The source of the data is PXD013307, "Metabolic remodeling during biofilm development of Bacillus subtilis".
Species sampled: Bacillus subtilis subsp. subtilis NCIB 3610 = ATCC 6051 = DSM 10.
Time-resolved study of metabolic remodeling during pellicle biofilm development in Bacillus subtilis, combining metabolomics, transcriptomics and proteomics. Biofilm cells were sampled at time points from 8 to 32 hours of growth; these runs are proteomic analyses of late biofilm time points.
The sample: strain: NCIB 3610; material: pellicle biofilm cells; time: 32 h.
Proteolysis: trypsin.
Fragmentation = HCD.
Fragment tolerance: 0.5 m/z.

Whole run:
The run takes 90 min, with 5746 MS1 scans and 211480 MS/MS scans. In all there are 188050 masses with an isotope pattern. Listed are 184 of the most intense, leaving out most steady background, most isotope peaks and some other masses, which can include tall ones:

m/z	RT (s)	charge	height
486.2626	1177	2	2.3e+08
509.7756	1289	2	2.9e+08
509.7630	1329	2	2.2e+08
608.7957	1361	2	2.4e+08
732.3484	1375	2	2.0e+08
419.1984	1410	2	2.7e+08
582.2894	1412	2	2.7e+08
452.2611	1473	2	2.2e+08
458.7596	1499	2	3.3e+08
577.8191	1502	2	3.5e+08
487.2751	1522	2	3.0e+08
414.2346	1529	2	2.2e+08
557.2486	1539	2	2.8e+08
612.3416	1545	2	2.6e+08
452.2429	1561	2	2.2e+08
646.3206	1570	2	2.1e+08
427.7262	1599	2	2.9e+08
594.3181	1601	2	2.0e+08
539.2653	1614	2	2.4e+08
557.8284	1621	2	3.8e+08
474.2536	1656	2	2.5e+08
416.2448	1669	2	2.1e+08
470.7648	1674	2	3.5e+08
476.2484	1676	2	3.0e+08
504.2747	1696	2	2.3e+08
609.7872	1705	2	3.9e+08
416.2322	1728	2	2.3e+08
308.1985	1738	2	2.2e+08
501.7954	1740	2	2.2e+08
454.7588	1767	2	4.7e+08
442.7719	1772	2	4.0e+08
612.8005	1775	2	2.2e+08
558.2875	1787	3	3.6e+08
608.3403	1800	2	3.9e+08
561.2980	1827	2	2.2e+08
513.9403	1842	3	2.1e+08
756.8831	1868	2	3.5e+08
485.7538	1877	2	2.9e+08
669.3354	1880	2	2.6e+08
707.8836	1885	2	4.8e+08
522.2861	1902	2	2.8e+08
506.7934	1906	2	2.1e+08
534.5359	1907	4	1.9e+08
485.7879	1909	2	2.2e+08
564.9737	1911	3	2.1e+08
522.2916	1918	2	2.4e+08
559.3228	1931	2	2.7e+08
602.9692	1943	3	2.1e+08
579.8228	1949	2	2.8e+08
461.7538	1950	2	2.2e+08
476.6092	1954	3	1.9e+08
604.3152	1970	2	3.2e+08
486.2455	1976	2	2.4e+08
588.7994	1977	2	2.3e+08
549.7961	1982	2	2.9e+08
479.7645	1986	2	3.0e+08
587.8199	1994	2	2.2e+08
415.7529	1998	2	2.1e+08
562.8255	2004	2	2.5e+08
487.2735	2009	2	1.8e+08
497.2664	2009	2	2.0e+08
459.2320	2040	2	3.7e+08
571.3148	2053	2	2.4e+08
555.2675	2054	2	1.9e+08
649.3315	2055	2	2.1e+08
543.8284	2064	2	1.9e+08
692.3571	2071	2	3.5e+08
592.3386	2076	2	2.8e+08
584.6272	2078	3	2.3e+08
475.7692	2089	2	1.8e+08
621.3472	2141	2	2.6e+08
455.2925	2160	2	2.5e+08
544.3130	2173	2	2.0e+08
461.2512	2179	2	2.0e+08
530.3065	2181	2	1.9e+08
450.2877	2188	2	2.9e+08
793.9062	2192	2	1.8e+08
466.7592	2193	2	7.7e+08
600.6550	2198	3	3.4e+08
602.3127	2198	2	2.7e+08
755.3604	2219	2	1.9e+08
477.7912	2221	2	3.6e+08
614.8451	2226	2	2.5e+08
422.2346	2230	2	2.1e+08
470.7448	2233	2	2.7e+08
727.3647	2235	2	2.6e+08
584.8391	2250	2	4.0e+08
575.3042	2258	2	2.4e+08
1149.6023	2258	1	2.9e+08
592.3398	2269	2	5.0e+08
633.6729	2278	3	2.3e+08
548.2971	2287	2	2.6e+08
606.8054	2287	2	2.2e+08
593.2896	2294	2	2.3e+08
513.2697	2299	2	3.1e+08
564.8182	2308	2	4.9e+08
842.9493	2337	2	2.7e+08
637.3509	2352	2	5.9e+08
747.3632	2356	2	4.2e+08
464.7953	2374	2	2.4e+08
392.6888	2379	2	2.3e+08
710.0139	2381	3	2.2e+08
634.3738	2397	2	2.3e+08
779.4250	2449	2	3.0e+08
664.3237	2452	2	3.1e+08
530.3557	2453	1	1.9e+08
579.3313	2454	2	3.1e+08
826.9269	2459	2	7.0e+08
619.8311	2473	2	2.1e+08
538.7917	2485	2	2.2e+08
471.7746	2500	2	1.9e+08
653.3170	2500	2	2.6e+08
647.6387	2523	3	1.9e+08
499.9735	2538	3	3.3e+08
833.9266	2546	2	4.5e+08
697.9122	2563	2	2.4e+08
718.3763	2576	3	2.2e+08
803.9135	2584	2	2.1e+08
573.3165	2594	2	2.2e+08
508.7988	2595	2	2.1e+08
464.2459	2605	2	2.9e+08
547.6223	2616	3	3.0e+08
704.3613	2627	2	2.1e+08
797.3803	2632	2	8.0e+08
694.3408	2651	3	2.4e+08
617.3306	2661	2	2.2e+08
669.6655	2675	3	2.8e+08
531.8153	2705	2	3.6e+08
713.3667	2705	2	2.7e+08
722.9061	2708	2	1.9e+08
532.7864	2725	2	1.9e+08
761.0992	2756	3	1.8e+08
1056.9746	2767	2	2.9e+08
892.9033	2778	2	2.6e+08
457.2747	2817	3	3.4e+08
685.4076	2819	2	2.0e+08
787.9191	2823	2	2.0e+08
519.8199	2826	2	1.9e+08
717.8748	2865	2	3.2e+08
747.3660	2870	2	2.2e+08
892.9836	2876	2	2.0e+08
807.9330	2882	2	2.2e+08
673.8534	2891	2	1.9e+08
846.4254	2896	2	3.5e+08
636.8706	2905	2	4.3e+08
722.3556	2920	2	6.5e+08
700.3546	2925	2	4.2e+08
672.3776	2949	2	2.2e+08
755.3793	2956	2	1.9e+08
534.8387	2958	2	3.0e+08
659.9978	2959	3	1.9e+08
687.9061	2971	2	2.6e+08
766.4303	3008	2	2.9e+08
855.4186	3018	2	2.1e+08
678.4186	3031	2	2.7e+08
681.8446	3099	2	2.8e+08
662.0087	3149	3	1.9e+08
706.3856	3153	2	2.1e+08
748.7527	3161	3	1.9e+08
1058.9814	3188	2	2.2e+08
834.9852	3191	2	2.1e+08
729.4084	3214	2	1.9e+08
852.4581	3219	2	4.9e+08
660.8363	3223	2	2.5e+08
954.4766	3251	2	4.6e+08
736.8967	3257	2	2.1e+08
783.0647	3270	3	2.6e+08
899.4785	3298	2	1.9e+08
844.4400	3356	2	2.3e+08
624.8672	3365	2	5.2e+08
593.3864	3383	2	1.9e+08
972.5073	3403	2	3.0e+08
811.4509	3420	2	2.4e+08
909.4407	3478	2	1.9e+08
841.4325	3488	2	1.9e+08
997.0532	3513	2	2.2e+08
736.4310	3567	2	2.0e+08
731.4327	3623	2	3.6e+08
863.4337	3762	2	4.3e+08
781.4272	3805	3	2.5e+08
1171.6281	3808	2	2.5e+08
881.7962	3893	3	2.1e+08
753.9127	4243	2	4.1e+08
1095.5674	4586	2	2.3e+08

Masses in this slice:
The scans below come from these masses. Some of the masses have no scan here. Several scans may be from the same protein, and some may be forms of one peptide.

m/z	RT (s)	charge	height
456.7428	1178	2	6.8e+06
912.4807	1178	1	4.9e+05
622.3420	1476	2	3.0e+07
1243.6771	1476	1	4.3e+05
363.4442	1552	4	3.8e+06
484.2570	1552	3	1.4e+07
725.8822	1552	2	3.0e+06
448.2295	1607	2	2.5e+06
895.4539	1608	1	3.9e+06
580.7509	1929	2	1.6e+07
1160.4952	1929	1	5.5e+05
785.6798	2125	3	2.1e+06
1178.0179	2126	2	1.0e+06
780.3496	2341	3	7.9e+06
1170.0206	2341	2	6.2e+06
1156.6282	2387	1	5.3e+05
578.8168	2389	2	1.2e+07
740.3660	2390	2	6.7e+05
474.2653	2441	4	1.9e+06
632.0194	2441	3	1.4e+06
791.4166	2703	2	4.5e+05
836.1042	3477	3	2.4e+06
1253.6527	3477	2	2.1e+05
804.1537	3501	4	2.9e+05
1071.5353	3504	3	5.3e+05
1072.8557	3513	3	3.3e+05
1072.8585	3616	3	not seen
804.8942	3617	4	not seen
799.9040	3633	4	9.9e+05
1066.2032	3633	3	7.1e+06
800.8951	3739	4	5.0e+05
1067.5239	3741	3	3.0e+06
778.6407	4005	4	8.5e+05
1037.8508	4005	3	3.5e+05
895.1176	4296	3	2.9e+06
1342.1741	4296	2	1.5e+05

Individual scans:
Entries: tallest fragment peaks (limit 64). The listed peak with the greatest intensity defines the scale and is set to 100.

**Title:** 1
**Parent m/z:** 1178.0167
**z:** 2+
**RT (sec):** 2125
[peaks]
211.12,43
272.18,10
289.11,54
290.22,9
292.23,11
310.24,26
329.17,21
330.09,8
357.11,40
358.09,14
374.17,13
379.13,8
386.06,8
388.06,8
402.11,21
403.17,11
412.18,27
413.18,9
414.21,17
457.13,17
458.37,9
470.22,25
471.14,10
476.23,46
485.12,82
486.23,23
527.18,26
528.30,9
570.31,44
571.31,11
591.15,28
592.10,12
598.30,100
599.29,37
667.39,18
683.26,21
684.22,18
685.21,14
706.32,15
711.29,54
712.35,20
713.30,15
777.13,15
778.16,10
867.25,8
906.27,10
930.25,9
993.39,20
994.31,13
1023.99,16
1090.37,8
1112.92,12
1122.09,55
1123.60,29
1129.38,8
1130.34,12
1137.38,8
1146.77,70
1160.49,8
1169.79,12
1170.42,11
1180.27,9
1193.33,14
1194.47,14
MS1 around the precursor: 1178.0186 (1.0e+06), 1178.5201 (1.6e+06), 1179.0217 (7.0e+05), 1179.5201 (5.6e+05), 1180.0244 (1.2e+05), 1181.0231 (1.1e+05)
Sequence: IPVC[+57.0215]GAISSYNAESEADDM[+15.9949]GPR [very high, 99%]
Source protein: Putative NADP-dependent oxidoreductase YfmJ (yfmJ, O34812)
Peak identities: y2 at 272.18, y3 at 329.17, y4 at 476.23, y5 at 591.15, y6 at 706.32, y8 at 906.27, y9 at 993.39, y11 at 1193.33, b2 at 211.12, b3 at 310.24, b4 at 470.22, b5 at 527.18, b6 at 598.30, b7 at 711.29, b3-H2O at 292.23, a6 at 570.31, b4+i at 471.14, b5+i at 528.30, y5+i at 592.10, b6+i at 599.29, b7+i at 712.35, y9+i at 994.31

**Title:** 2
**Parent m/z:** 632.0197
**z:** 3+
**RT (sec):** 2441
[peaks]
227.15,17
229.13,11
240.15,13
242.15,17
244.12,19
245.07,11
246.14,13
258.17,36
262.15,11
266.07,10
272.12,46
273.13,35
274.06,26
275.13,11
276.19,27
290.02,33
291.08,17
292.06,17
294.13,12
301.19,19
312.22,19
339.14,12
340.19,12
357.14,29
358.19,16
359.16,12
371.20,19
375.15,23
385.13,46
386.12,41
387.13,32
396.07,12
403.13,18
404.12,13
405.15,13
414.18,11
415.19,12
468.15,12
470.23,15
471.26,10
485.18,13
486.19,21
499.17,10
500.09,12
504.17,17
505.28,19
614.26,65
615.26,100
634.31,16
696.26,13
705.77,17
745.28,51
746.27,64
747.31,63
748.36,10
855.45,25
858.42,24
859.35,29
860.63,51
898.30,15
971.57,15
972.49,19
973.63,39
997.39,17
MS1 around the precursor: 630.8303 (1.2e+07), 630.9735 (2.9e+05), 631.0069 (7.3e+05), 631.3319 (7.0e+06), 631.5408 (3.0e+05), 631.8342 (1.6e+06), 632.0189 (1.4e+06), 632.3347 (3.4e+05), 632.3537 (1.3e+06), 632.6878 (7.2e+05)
Sequence: ALSGGVIAEVVSDGNHLKK [high, 90%]
Source protein: Putative NADP-dependent oxidoreductase YfmJ (yfmJ, O34812)
Peak identities: y8 at 898.30, y9 at 997.39, y13(2+) at 705.77, y17(2+) at 855.45, b3 at 272.12, b6 at 485.18, a3 at 244.12, y9(2+) or b11(2+) at 499.17

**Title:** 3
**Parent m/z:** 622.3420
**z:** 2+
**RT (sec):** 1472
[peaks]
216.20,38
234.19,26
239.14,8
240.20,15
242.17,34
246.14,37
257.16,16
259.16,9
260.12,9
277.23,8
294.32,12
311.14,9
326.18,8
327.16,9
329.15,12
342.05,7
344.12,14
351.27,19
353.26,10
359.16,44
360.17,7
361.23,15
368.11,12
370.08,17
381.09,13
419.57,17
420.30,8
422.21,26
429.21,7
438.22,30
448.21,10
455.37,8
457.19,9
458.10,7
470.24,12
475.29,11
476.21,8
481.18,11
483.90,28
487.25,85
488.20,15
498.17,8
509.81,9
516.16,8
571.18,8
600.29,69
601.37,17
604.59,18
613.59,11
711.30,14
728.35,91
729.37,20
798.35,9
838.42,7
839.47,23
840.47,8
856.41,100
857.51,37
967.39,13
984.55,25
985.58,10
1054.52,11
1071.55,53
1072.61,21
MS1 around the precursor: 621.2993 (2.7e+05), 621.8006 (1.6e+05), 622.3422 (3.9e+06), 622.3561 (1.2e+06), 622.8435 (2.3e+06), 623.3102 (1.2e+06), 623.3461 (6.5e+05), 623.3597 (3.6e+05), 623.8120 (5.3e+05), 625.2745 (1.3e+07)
Sequence: TASQQQIQLAR [very high, 99%]
Source protein: Putative NADP-dependent oxidoreductase YfmJ (yfmJ, O34812)
Peak identities: y2 at 246.14, y3 at 359.16, y4 at 487.25, y5 at 600.29, y6 at 728.35, y7 at 856.41, y7(2+) at 429.21, y8 at 984.55, y9 at 1071.55, b5 at 516.16, y3-NH3 at 342.05, y4-NH3 at 470.24, y7-H2O at 838.42, y7-NH3 at 839.47, y9-NH3 at 1054.52, b4-H2O at 370.08, b5-H2O at 498.17, y4+i at 488.20, y5+i at 601.37, y6+i at 729.37, y7-NH3+i at 840.47, y7+i at 857.51, y8+i at 985.58, y9+i at 1072.61

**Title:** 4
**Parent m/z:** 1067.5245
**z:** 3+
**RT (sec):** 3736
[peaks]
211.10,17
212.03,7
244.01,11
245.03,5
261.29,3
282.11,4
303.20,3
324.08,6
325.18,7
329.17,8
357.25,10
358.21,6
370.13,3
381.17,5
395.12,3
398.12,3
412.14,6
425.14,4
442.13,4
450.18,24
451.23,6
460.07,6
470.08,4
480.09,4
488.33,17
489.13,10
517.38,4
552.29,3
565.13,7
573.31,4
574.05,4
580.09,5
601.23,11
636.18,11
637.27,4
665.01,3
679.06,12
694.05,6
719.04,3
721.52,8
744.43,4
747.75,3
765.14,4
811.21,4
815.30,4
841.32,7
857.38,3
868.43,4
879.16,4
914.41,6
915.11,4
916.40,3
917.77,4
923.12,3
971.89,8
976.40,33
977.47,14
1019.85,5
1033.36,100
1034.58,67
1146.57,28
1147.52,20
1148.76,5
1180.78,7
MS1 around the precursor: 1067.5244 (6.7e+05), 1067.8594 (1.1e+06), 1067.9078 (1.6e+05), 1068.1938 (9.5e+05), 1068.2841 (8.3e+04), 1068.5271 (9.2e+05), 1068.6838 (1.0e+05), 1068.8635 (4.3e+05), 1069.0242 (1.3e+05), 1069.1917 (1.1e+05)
Sequence: AGDLMIITDHINFMGTNPLIGPNEADFGAR [very high, 99%]
Source protein: Purine nucleoside phosphorylase 1 (punA, P46354)
Peak identities: y3 at 303.20, y4 at 450.18, y5 at 565.13, y6 at 636.18, y9 at 976.40, y10 at 1033.36, y11 at 1146.57, y13(2+) at 679.06, b3 at 244.01, b4 at 357.25, b5 at 488.33, b6 at 601.23, b13(2+) at 721.52, b17(2+) at 923.12, b18(2+) at 971.89, a4 at 329.17, y4+i at 451.23, y6+i at 637.27, y9+i at 977.47, y11+i at 1147.52

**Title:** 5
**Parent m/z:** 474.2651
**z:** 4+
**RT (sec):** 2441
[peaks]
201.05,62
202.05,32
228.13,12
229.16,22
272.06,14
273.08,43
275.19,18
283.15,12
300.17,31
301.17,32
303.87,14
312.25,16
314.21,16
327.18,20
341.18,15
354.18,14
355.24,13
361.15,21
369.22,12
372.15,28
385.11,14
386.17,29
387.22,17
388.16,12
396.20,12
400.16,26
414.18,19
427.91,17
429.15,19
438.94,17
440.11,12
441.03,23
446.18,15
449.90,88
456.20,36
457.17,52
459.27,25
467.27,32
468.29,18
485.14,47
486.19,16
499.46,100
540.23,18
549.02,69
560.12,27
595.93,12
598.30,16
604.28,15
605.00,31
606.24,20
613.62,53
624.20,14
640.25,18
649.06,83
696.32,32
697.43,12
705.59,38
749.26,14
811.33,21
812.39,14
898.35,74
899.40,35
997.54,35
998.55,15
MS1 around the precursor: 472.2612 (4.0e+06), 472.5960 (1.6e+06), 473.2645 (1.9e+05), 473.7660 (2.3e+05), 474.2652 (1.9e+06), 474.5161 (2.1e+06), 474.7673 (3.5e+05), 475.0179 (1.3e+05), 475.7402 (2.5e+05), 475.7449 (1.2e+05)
Same neutral mass as scan 2, at another charge and at about the same time. Recurring here: that scan's b3, b6, y8, y9 and y13(2+).
Sequence: ALSGGVIAEVVSDGNHLKK [very high, 99%]
Source protein: Putative NADP-dependent oxidoreductase YfmJ (yfmJ, O34812)
Peak identities: y2 at 275.19, y3 at 388.16, y6 at 696.32, y7 at 811.33, y8 at 898.35, y9 at 997.54, y9(2+) at 499.46, y10(2+) at 549.02, y11(2+) at 613.62, y12(2+) at 649.06, y13(2+) at 705.59, b3 at 272.06, b5 at 386.17, b6 at 485.14, b7 at 598.30, b9(2+) at 400.16, b6+i at 486.19, y6+i at 697.43, y7+i at 812.39, y8+i at 899.40, y9+i at 998.55

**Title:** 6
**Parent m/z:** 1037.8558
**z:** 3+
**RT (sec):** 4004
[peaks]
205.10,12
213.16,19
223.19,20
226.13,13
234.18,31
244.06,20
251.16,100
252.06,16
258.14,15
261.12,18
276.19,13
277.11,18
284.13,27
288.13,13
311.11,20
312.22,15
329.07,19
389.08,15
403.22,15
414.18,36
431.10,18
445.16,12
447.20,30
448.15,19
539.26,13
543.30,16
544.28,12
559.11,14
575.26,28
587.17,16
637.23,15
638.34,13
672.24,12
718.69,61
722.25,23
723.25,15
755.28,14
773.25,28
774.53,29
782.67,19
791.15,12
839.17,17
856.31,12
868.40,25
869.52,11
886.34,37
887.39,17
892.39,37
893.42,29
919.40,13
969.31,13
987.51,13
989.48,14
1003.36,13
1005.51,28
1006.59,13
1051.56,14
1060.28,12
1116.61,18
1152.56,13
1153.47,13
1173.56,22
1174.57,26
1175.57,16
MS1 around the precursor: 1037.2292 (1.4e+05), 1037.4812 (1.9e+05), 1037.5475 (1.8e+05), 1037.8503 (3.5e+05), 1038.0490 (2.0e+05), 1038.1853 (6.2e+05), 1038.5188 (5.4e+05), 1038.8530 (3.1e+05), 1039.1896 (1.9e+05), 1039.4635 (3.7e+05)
Sequence: LHYEETITEGFENIPDAFLGLFKGENK [high, 90%]
Source protein: Putative NADP-dependent oxidoreductase YfmJ (yfmJ, O34812)
Peak identities: y2 at 261.12, y4 at 447.20, y5 at 575.26, y5(2+) at 288.13, y6 at 722.25, y8 at 892.39, y9 at 1005.51, y10 at 1152.56, y13(2+) at 718.69, b2 at 251.16, b3 at 414.18, b4 at 543.30, b5 at 672.24, b6 at 773.25, b7 at 886.34, b9 at 1116.61, b10 at 1173.56, b14(2+) at 839.17, y2-NH3 at 244.06, b6-H2O at 755.28, b7-H2O at 868.40, a2 at 223.19, b8 or y9-H2O at 987.51, b7-H2O+i at 869.52, y9+i at 1006.59

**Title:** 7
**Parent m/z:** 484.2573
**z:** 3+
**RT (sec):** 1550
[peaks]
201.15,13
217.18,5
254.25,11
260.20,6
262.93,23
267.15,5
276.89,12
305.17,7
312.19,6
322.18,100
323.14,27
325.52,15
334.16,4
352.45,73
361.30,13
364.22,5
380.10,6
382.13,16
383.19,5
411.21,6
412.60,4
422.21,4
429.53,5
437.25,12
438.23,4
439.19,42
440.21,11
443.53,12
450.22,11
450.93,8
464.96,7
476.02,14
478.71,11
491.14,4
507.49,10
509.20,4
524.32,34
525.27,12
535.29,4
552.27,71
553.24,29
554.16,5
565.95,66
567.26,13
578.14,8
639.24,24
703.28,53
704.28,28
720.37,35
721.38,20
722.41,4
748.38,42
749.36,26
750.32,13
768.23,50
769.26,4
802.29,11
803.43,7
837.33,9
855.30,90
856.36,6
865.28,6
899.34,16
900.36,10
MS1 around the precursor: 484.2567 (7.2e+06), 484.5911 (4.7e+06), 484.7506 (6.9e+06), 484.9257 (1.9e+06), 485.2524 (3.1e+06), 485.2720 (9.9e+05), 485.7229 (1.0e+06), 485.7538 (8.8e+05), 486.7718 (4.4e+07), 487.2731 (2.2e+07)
Sequence: RPQGIPVHEDFR [very high, 99%]
Source protein: Putative NADP-dependent oxidoreductase YfmJ (yfmJ, O34812)
Peak identities: y2 at 322.18, y3 at 437.25, y5 at 703.28, y6 at 802.29, y7 at 899.34, y7(2+) at 450.22, b2 at 254.25, b3 at 382.13, b4 at 439.19, b5 at 552.27, b5(2+) at 276.89, b6(2+) at 325.52, b7 at 748.38, b8(2+) at 443.53, y2-NH3 at 305.17, b3-H2O at 364.22, b4-NH3 at 422.21, a4 at 411.21, a5 at 524.32, b3+i at 383.19, y3+i at 438.23, b4+i at 440.21, b5+i at 553.24, y5+i at 704.28, b7+i at 749.36, y6+i at 803.43, y7+i at 900.36

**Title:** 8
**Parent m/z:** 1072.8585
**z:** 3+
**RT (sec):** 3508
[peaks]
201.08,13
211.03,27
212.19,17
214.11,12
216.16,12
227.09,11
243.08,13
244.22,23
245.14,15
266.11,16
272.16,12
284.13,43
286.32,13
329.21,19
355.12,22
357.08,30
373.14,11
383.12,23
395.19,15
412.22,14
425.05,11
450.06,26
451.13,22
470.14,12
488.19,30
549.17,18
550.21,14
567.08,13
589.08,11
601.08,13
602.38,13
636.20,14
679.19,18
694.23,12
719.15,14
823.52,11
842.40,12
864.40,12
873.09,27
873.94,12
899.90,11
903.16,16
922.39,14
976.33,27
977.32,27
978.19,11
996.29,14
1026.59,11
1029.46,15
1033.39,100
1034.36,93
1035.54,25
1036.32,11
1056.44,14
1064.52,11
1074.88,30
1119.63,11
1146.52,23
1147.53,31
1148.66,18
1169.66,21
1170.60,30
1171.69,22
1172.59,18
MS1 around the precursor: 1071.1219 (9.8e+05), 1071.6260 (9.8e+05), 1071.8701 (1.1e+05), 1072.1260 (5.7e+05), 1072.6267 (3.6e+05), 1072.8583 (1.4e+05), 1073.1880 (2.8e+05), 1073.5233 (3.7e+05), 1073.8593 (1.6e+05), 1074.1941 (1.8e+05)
Compared with scan 4, this peptide measures about 16.00 Da heavier. The peaks in common include scan 4's b4, b5, y4, y6, y9, y10 and y11.
Sequence: AGDLMIITDHINFM[+15.9949]GTNPLIGPNEADFGAR [high, 90%]
Source protein: Purine nucleoside phosphorylase 1 (punA, P46354)
Peak identities: y4 at 450.06, y6 at 636.20, y7(2+) at 383.12, y9 at 976.33, y10 at 1033.39, y11 at 1146.52, b4 at 357.08, b5 at 488.19, b15(2+) at 823.52, b22(2+) at 1169.66, b5-H2O at 470.14

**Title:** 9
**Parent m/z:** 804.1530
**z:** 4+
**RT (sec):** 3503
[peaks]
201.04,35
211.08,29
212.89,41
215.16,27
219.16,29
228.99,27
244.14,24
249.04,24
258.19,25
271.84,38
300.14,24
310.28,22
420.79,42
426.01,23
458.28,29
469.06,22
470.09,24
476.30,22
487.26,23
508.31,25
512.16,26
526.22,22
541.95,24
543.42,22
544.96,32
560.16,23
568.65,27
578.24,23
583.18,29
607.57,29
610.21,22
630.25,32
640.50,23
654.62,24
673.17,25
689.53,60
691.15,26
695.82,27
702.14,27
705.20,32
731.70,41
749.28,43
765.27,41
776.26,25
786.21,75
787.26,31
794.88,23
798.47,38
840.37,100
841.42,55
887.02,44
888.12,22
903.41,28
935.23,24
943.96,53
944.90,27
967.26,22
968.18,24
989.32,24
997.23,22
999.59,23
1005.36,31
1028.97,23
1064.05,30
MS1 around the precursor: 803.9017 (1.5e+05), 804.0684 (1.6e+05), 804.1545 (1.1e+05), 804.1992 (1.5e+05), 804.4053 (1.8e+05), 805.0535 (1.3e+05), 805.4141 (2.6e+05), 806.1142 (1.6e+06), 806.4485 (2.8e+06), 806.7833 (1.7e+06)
Sequence: VLGISC[+57.0215]ISNAAAGILDQPLSHDEVM[+15.9949]EVTEK at M+1 [high, 85%]
Source protein: Purine nucleoside phosphorylase 1 (punA, P46354)
Peak identities: y4 at 476.30, y15(2+) at 887.02, y18(2+) at 1028.97, y19(2+) at 1064.05, b6 at 630.25, y2-H2O at 258.19, y4-H2O at 458.28

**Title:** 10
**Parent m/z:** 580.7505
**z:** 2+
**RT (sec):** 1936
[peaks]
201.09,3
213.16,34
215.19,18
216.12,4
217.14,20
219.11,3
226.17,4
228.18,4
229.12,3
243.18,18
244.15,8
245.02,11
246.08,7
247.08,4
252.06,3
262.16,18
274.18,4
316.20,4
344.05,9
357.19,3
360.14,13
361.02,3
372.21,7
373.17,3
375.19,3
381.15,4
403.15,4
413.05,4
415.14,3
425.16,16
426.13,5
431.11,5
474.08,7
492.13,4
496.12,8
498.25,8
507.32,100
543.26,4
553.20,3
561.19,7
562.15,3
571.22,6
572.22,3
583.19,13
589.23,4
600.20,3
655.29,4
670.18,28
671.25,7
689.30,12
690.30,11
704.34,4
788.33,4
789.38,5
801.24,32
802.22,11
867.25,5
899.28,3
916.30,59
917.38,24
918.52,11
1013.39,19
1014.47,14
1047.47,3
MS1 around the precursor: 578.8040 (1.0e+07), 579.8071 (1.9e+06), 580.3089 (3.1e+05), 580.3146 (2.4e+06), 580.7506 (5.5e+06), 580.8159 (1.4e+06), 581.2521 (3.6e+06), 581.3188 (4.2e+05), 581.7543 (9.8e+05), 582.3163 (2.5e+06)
Sequence: FPDMSSAYDK [very high, 99%]
Source protein: Purine nucleoside phosphorylase 1 (punA, P46354)
Peak identities: y2 at 262.16, y3 at 425.16, y4 at 496.12, y5 at 583.19, y6 at 670.18, y7 at 801.24, y8 at 916.30, y9 at 1013.39, y9(2+) at 507.32, b2 at 245.02, b3 at 360.14, a2 at 217.14, b3+i at 361.02, y3+i at 426.13, y6+i at 671.25, y7+i at 802.22, y8+i at 917.38, y9+i at 1014.47

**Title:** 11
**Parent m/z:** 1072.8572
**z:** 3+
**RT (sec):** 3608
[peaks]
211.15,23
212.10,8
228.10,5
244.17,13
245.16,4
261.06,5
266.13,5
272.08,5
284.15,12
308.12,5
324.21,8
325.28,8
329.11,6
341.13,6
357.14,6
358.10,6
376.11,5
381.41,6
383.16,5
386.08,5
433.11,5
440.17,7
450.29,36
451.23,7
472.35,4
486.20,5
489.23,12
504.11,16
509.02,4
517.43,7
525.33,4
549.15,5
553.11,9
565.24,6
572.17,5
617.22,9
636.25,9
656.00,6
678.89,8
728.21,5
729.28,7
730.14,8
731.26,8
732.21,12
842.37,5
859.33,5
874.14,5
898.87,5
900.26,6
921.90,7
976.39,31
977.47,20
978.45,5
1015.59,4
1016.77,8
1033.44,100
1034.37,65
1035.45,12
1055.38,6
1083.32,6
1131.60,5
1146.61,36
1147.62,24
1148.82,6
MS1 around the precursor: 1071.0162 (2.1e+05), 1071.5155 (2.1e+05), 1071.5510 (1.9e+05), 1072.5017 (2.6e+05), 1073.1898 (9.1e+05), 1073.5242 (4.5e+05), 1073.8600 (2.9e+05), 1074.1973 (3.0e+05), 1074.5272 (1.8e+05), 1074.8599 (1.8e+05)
Same precursor as scan 8, but 2 min later. A modification may sit on another residue here, which would move the fragments between the two sites. The peaks in common include scan 8's b4, y4, y6, y7(2+), y9, y10 and y11.
Sequence: AGDLM[+15.9949]IITDHINFMGTNPLIGPNEADFGAR [very high, 99%]
Source protein: Purine nucleoside phosphorylase 1 (punA, P46354)
Peak identities: y4 at 450.29, y5 at 565.24, y6 at 636.25, y7(2+) at 383.16, y8(2+) at 440.17, y9 at 976.39, y10 at 1033.44, y11 at 1146.61, y13(2+) at 678.89, b3 at 244.17, b4 at 357.14, b5 at 504.11, b6 at 617.22, b13(2+) at 729.28, y2-H2O at 228.10, b5-H2O at 486.20, a4 at 329.11, y4+i at 451.23, y9+i at 977.47, y10+i at 1034.37, y11+i at 1147.62

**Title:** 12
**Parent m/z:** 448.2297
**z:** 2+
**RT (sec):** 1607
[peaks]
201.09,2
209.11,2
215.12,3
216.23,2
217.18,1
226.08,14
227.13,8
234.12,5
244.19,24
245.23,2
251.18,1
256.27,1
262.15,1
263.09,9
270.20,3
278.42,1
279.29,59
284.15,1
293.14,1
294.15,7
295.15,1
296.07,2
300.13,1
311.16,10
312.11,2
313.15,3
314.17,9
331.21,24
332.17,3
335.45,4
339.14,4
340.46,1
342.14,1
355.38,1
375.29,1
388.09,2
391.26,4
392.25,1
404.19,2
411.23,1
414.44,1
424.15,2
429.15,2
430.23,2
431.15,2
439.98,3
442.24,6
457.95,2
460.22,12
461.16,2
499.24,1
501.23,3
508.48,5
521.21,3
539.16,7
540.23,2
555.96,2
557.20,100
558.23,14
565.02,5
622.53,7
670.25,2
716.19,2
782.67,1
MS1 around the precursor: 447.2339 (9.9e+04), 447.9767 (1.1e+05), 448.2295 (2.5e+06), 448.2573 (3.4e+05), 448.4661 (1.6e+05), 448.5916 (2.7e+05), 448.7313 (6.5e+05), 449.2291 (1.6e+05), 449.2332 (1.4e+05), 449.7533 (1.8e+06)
Sequence: [-17.0265]-QNLPESPK [very high, 99%]
Source protein: Purine nucleoside phosphorylase 1 (punA, P46354)
Peak identities: y2 at 244.19, y3 at 331.21, y4 at 460.22, y5 at 557.20, y5(2+) at 279.29, b2 at 226.08, b3 at 339.14, y3-H2O at 313.15, y3-NH3 at 314.17, y4-H2O at 442.24, y5-H2O at 539.16, a3 at 311.16, y4+i at 461.16, y5+i at 558.23

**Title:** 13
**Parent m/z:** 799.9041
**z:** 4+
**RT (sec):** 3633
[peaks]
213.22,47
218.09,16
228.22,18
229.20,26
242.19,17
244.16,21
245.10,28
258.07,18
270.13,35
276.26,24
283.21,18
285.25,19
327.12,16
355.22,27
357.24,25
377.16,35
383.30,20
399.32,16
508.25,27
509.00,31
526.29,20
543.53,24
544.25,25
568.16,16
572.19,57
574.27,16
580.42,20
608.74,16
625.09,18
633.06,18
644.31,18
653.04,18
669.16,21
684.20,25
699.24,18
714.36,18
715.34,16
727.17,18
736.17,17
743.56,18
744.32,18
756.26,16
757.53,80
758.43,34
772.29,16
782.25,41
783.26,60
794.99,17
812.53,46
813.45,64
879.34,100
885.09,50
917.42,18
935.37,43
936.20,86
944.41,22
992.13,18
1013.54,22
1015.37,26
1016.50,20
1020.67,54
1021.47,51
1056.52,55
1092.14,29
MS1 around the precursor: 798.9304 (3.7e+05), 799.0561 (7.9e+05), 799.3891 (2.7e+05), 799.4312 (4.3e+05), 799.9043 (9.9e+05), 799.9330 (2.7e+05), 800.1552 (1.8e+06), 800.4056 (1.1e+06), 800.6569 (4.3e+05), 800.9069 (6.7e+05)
Sequence: VLGISC[+57.0215]ISNAAAGILDQPLSHDEVMEVTEK [very high, 99%]
Source protein: Purine nucleoside phosphorylase 1 (punA, P46354)
Peak identities: y2 at 276.26, y3 at 377.16, y6 at 736.17, y10(2+) at 608.74, y13(2+) at 757.53, y15(2+) at 879.34, y16(2+) at 935.37, y17(2+) at 992.13, y18(2+) at 1020.67, y19(2+) at 1056.52, b2 at 213.22, b3 at 270.13, b4 at 383.30, b7 at 743.56, b9 at 944.41, b10 at 1015.37, y2-H2O at 258.07, a3 at 242.19, b10+i at 1016.50

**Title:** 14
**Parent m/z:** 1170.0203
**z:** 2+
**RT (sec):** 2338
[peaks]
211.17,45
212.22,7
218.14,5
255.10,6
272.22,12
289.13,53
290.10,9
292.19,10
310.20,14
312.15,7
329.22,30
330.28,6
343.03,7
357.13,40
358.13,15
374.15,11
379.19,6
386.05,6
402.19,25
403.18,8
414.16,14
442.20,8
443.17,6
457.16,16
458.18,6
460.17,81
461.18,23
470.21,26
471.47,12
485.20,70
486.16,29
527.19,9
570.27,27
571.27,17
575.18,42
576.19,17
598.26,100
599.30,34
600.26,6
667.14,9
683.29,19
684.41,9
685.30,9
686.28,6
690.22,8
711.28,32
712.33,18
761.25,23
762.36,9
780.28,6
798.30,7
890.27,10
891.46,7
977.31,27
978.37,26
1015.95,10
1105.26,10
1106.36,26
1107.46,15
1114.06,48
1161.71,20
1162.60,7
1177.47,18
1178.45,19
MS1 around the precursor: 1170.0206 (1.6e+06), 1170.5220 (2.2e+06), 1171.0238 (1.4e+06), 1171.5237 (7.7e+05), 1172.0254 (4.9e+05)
Against scan 1, the neutral mass is about 15.99 Da lighter. The peaks in common include that scan's b2, b3, b4, b5, b6, b7, y2 and y3. Shifted by that mass: scan 1's y4 to 460.17, y5 to 575.18, y6 to 690.22, y8 to 890.27, y9 to 977.31.
Sequence: IPVC[+57.0215]GAISSYNAESEADDMGPR [very high, 99%]
Source protein: Putative NADP-dependent oxidoreductase YfmJ (yfmJ, O34812)
Peak identities: y2 at 272.22, y3 at 329.22, y4 at 460.17, y5 at 575.18, y6 at 690.22, y7 at 761.25, y8 at 890.27, y9 at 977.31, y10 at 1106.36, y11 at 1177.47, b2 at 211.17, b3 at 310.20, b4 at 470.21, b5 at 527.19, b6 at 598.26, b7 at 711.28, b8 at 798.30, y2-NH3 at 255.10, y3-NH3 at 312.15, b3-H2O at 292.19, b8-H2O at 780.28, a6 at 570.27, a7 at 683.29, y4+i at 461.18, y5+i at 576.19, b6+i at 599.30, b7+i at 712.33, y7+i at 762.36, y8+i at 891.46, y10+i at 1107.46

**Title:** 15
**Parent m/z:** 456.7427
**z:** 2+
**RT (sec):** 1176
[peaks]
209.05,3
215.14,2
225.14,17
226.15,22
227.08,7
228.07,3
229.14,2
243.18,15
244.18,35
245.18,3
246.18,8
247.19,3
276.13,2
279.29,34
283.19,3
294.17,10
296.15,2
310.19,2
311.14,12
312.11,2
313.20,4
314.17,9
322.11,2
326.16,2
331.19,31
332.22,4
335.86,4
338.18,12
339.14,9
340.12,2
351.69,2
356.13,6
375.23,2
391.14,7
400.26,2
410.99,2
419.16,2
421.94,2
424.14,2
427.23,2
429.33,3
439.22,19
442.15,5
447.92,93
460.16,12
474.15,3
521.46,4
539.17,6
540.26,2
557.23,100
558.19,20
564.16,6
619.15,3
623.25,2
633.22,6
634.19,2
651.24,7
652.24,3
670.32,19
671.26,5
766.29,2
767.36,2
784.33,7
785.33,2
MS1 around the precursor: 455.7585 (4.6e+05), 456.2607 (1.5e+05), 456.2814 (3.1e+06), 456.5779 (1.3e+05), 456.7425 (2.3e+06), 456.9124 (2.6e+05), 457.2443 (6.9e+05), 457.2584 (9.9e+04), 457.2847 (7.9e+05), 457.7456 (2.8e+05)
Compared with scan 12, the neutral mass is about 17.03 Da heavier. Shared peaks include scan 12's y2, y3, y4, y5 and y5(2+). Moved by the same mass: scan 12's b2 to 243.18, b3 to 356.13.
Sequence: QNLPESPK [very high, 99%]
Source protein: Purine nucleoside phosphorylase 1 (punA, P46354)
Peak identities: y2 at 244.18, y3 at 331.19, y4 at 460.16, y5 at 557.23, y5(2+) at 279.29, y6 at 670.32, y7 at 784.33, b2 at 243.18, b3 at 356.13, y2-H2O at 226.15, y3-H2O at 313.20, y3-NH3 at 314.17, y4-H2O at 442.15, y5-H2O at 539.17, y7-NH3 at 767.36, b2-H2O at 225.14, b3-H2O at 338.18, b5-H2O at 564.16, b6-H2O at 651.24, precursor-H2O(2+) at 447.92, y5+i at 558.19, y6+i at 671.26, y7+i at 785.33

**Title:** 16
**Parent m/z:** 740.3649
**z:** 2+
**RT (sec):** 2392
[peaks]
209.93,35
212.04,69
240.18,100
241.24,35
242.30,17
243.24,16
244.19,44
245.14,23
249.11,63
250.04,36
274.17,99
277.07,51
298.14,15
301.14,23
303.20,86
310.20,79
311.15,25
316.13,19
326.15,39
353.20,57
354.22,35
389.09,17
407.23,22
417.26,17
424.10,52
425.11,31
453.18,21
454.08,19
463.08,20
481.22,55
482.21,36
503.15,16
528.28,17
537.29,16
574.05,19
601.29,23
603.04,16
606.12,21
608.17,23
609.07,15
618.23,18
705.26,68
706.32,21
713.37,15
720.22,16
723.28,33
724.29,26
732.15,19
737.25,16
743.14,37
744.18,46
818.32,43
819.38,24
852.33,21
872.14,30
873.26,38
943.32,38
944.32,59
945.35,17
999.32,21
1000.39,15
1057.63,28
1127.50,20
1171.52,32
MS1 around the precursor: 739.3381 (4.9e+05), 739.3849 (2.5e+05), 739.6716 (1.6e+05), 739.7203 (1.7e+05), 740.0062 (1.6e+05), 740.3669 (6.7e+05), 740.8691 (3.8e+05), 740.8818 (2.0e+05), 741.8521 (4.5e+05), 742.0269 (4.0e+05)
Sequence: QE[-18.0106]LQFDEAINYK [moderate, 80%]
Source protein: Putative NADP-dependent oxidoreductase YfmJ (yfmJ, O34812), if the peptide is right
Peak identities: y2 at 310.20, y3 at 424.10, y4 at 537.29, y5 at 608.17, y6 at 737.25, y7 at 852.33, y8 at 999.32, y9 at 1127.50, b2 at 240.18, b3 at 353.20, b4 at 481.22, b6 at 743.14, b8 at 943.32, y3-NH3 at 407.23, b4-H2O at 463.08, a2 at 212.04, a4 at 453.18, precursor-NH3(2+) at 732.15, y8+i at 1000.39

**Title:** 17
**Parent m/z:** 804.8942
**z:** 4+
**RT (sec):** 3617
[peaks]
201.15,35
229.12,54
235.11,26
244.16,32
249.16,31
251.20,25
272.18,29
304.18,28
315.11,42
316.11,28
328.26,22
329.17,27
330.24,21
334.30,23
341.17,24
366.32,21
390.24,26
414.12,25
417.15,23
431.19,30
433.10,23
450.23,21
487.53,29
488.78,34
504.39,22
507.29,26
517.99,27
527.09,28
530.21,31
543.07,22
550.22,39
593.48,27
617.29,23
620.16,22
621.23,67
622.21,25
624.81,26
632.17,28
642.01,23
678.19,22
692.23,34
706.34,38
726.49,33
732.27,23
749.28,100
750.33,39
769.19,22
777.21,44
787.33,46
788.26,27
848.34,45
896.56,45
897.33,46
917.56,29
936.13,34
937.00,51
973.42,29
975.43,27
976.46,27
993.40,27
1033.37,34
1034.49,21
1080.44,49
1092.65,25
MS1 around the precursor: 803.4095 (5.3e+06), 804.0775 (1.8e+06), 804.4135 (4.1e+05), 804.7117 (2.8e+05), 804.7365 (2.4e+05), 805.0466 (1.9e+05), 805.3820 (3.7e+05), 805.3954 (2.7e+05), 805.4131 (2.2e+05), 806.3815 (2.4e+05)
The same neutral mass as scan 11, in a different charge state and at about the same time. Recurring here: scan 11's b3, b5, b6, y4, y9 and y10.
Sequence: AGDLM[+15.9949]IITDHINFMGTNPLIGPNEADFGAR [low, 55%]
Source protein: Purine nucleoside phosphorylase 1 (punA, P46354), if the peptide is right
Peak identities: y4 at 450.23, y9 at 976.46, y9(2+) at 488.78, y10 at 1033.37, b3 at 244.16, b5 at 504.39, b6 at 617.29, b20(2+) at 1092.65, a4 at 329.17, y10+i at 1034.49

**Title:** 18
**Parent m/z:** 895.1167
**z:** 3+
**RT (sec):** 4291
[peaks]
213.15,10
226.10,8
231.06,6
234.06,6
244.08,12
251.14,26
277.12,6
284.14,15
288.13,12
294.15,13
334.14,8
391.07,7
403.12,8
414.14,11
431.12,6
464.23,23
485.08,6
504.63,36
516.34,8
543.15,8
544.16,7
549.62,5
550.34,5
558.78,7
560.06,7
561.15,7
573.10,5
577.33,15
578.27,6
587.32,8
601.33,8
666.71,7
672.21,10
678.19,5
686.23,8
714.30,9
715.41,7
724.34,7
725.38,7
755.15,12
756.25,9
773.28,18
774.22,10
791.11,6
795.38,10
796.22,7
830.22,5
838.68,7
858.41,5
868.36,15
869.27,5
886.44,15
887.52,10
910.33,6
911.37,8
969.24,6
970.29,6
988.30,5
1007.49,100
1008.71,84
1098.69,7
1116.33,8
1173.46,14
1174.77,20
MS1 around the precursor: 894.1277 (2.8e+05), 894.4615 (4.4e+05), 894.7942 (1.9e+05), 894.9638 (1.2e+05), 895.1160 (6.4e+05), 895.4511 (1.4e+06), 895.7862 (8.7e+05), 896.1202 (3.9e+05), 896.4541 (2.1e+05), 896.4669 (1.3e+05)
Compared with scan 6, the neutral mass is about 428.22 Da lighter. The peaks in common include that scan's b2, b3, b4, b5, b6, b7, b9 and b10. Moved by the same mass, divided by the ion's charge: scan 6's y6 to 294.15 (y2 here), y8 to 464.23 (y4 here), y9 to 577.33 (y5 here), y10 to 724.34 (y6 here), y13(2+) to 504.63 (y9(2+) here).
Sequence: LHYEETITEGFENIPDAFLGLFK [very high, 99%]
Source protein: Putative NADP-dependent oxidoreductase YfmJ (yfmJ, O34812)
Peak identities: y2 at 294.15, y4 at 464.23, y5 at 577.33, y6 at 724.34, y7 at 795.38, y8 at 910.33, y9 at 1007.49, y9(2+) at 504.63, b2 at 251.14, b3 at 414.14, b4 at 543.15, b5 at 672.21, b6 at 773.28, b7 at 886.44, b9 at 1116.33, b9(2+) at 558.78, b10 at 1173.46, b10(2+) at 587.32, b12(2+) at 725.38, y2-NH3 at 277.12, b7-H2O at 868.36, a7 at 858.41, y5+i at 578.27, b6+i at 774.22, b7-H2O+i at 869.27

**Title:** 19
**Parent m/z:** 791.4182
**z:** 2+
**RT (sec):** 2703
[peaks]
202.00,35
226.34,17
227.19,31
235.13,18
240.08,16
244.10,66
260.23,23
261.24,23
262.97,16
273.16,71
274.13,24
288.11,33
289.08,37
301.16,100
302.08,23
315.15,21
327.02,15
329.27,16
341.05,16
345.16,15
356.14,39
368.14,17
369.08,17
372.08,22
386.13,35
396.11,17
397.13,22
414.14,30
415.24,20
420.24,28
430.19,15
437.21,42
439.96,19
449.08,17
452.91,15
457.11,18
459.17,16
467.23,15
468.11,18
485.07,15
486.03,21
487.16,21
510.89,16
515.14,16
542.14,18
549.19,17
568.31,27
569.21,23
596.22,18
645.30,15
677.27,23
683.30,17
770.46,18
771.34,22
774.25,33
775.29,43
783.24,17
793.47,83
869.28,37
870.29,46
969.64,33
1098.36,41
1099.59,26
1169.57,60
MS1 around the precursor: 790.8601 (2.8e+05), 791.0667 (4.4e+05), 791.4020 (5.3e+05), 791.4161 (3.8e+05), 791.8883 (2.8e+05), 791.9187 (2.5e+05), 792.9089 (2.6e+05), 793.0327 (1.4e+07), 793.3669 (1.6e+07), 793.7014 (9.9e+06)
Sequence: SGGVIAEVVSDGNHLK [very high, 99%]
Source protein: Putative NADP-dependent oxidoreductase YfmJ (yfmJ, O34812)
Peak identities: y2 at 260.23, y3 at 397.13, y5 at 568.31, y6 at 683.30, y7 at 770.46, y8 at 869.28, b3 at 202.00, b4 at 301.16, b5 at 414.14, b5-H2O at 396.11, b6-H2O at 467.23, b7-H2O at 596.22, a4 at 273.16, a6 at 457.11, b6 or y9(2+) at 485.07

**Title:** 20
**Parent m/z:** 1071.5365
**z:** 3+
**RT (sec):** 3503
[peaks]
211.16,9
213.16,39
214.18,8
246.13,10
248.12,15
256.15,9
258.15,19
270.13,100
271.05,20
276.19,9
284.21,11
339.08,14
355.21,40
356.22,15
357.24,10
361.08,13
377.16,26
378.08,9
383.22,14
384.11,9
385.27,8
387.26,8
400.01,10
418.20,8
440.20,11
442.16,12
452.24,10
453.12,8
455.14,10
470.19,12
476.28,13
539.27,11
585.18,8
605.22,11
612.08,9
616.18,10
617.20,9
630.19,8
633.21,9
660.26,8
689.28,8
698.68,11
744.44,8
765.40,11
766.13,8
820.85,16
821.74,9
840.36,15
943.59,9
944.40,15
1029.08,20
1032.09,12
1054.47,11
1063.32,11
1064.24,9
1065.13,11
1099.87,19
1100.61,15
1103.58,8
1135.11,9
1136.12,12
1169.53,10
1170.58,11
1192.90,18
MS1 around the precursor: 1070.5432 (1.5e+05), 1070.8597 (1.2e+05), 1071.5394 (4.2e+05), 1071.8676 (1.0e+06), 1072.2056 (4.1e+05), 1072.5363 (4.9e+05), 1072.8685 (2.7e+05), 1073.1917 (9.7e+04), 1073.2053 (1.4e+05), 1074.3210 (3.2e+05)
Against scan 13, the neutral mass is about 16.00 Da heavier. Recurring here: that scan's b2, b3, b4, b9, y2 and y3. Shifted by that mass, divided by the ion's charge: that scan's y13(2+) to 765.40, y16(2+) to 943.59.
Sequence: VLGISC[+57.0215]ISNAAAGILDQPLSHDEVM[+15.9949]EVTEK [very high, 99%]
Source protein: Purine nucleoside phosphorylase 1 (punA, P46354)
Peak identities: y2 at 276.19, y3 at 377.16, y4 at 476.28, y5 at 605.22, y11(2+) at 660.26, y13(2+) at 765.40, y16(2+) at 943.59, y21(2+) at 1135.11, b2 at 213.16, b3 at 270.13, b4 at 383.22, b5 at 470.19, b9 at 944.40, y2-H2O at 258.15, b5-H2O at 452.24, a4 at 355.21, y3+i at 378.08

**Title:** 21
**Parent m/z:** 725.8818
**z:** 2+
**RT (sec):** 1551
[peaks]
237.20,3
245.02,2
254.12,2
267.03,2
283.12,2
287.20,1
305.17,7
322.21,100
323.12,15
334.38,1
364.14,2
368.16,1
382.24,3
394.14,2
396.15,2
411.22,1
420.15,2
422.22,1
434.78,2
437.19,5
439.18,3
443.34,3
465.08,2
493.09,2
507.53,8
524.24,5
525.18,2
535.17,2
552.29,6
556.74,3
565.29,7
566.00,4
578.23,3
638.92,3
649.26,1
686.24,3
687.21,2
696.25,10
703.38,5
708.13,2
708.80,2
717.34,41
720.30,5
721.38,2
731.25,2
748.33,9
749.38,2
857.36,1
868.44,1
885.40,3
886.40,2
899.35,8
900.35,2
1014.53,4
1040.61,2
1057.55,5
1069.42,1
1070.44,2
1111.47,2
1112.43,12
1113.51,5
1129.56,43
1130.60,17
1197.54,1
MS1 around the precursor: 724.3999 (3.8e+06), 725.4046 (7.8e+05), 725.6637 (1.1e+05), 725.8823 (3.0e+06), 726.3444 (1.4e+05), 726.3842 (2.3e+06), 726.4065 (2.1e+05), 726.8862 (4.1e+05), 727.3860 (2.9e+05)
The same neutral mass as scan 7, at another charge and at about the same time. The peaks in common include that scan's b3, b4, b5, b7, y2, y3, y5 and y7.
Sequence: RPQGIPVHEDFR [very high, 99%]
Source protein: Putative NADP-dependent oxidoreductase YfmJ (yfmJ, O34812)
Peak identities: y2 at 322.21, y3 at 437.19, y5 at 703.38, y7 at 899.35, b2 at 254.12, b3 at 382.24, b4 at 439.18, b5 at 552.29, b7 at 748.33, b8 at 885.40, b9 at 1014.53, b10 at 1129.56, y2-NH3 at 305.17, y5-NH3 at 686.24, b2-NH3 at 237.20, b3-H2O at 364.14, b7-NH3 at 731.25, b10-H2O at 1111.47, b10-NH3 at 1112.43, a5 at 524.24, precursor-H2O(2+) at 717.34, b7+i at 749.38, b8+i at 886.40, y7+i at 900.35, b10-NH3+i at 1113.51, b10+i at 1130.60

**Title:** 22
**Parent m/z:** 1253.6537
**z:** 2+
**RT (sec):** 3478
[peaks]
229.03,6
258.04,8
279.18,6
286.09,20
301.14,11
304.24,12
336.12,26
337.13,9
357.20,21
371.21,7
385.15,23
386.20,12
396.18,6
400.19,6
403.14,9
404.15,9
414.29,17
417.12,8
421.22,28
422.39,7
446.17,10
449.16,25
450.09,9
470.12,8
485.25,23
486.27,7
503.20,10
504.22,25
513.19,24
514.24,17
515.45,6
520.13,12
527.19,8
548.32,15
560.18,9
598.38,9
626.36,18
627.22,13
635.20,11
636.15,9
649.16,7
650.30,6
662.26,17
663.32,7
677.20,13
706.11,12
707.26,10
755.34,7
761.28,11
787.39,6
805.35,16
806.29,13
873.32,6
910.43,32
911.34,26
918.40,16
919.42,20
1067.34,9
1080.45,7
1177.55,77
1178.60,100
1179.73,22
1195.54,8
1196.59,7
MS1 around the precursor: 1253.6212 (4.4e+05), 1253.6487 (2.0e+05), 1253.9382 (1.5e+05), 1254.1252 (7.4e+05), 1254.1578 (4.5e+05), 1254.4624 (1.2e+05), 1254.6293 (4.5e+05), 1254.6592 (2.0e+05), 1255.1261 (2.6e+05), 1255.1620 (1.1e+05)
Sequence: KGDIVIGNLSWQEFSAVSESALR [very high, 99%]
Source protein: Putative NADP-dependent oxidoreductase YfmJ (yfmJ, O34812)
Peak identities: y4 at 446.17, y6 at 662.26, y7 at 761.28, y9 at 919.42, y11 at 1195.54, y13(2+) at 755.34, b3 at 301.14, b4 at 414.29, b5 at 513.19, b6 at 626.36, b9 at 910.43, y11-H2O at 1177.55, y11-NH3 at 1178.60, b4-H2O at 396.18, a5 at 485.25, y11(2+) or a6 at 598.38, y6+i at 663.32, y11-NH3+i at 1179.73, y11+i at 1196.59

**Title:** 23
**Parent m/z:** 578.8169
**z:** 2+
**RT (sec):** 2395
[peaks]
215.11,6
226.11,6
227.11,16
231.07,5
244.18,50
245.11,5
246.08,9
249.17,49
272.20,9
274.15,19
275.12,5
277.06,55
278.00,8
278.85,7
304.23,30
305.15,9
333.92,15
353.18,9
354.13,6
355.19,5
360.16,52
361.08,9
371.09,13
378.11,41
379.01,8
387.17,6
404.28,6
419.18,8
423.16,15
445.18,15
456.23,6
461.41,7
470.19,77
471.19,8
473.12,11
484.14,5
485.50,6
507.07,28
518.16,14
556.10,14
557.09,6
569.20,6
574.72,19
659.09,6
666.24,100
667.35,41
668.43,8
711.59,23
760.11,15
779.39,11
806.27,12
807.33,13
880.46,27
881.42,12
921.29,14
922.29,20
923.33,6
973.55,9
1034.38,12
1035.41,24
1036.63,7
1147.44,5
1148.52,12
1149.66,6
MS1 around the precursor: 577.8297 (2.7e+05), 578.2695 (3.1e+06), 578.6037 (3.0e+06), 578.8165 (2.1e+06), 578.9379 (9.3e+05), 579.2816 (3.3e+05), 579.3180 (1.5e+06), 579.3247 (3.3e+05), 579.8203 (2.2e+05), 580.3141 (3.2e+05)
Sequence: FETIPVPEPK [very high, 99%]
Source protein: Putative NADP-dependent oxidoreductase YfmJ (yfmJ, O34812)
Peak identities: y2 at 244.18, y4 at 470.19, y5 at 569.20, y6 at 666.24, y6(2+) at 333.92, y7 at 779.39, y8 at 880.46, b2 at 277.06, b3 at 378.11, y2-H2O at 226.11, y2-NH3 at 227.11, b3-H2O at 360.16, b4-H2O at 473.12, a2 at 249.17, b3-H2O+i at 361.08, b3+i at 379.01, y4+i at 471.19, y6+i at 667.35, y8+i at 881.42

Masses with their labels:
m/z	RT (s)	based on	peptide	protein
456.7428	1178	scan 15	QNLPESPK	punA
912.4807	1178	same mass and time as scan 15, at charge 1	QNLPESPK	punA
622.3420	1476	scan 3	TASQQQIQLAR	yfmJ
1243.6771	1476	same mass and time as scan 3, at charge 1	TASQQQIQLAR	yfmJ
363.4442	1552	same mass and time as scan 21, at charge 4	RPQGIPVHEDFR	yfmJ
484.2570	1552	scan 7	RPQGIPVHEDFR	yfmJ
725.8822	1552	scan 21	RPQGIPVHEDFR	yfmJ
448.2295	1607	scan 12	[-17.0265]-QNLPESPK	punA
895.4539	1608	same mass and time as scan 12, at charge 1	[-17.0265]-QNLPESPK	punA
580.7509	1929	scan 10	FPDMSSAYDK	punA
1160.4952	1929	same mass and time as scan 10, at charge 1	FPDMSSAYDK	punA
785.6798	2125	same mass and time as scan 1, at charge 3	IPVC[+57.0215]GAISSYNAESEADDM[+15.9949]GPR	yfmJ
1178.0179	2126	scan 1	IPVC[+57.0215]GAISSYNAESEADDM[+15.9949]GPR	yfmJ
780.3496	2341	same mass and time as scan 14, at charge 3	IPVC[+57.0215]GAISSYNAESEADDMGPR	yfmJ
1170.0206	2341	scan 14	IPVC[+57.0215]GAISSYNAESEADDMGPR	yfmJ
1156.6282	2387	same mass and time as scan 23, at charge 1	FETIPVPEPK	yfmJ
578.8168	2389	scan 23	FETIPVPEPK	yfmJ
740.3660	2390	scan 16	QE[-18.0106]LQFDEAINYK (uncertain)	yfmJ, if the peptide is right
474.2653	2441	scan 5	ALSGGVIAEVVSDGNHLKK	yfmJ
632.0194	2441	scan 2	ALSGGVIAEVVSDGNHLKK	yfmJ
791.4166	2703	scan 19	SGGVIAEVVSDGNHLK	yfmJ
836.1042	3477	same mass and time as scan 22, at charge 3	KGDIVIGNLSWQEFSAVSESALR	yfmJ
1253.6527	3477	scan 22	KGDIVIGNLSWQEFSAVSESALR	yfmJ
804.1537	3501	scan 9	VLGISC[+57.0215]ISNAAAGILDQPLSHDEVM[+15.9949]EVTEK at M+1	punA
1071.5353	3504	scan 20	VLGISC[+57.0215]ISNAAAGILDQPLSHDEVM[+15.9949]EVTEK	punA
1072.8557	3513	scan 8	AGDLMIITDHINFM[+15.9949]GTNPLIGPNEADFGAR	punA
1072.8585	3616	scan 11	AGDLM[+15.9949]IITDHINFMGTNPLIGPNEADFGAR	punA
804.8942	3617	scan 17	AGDLM[+15.9949]IITDHINFMGTNPLIGPNEADFGAR (uncertain)	punA, if the peptide is right
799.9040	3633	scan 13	VLGISC[+57.0215]ISNAAAGILDQPLSHDEVMEVTEK	punA
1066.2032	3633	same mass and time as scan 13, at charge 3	VLGISC[+57.0215]ISNAAAGILDQPLSHDEVMEVTEK	punA
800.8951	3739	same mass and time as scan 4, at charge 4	AGDLMIITDHINFMGTNPLIGPNEADFGAR	punA
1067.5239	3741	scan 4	AGDLMIITDHINFMGTNPLIGPNEADFGAR	punA
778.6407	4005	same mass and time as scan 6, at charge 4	LHYEETITEGFENIPDAFLGLFKGENK	yfmJ
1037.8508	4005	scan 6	LHYEETITEGFENIPDAFLGLFKGENK	yfmJ
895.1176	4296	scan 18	LHYEETITEGFENIPDAFLGLFK	yfmJ
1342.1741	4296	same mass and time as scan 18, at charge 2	LHYEETITEGFENIPDAFLGLFK	yfmJ

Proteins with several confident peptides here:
- Scans 1, 2, 3, 5, 6, 7, 14, 18, 19, 21, 22 and 23: 9 peptides of Putative NADP-dependent oxidoreductase YfmJ (yfmJ, O34812). These scans cover residues 2-34, 70-110, 241-262 and 302-328 of its 339 residues. Scan 16 may belong here too.
- Scans 4, 8, 9, 10, 11, 12, 13, 15 and 20: 4 peptides of Purine nucleoside phosphorylase 1 (punA, P46354). These scans cover residues 14-21, 121-160 and 225-254 of its 271 residues. Scan 17 may belong here too.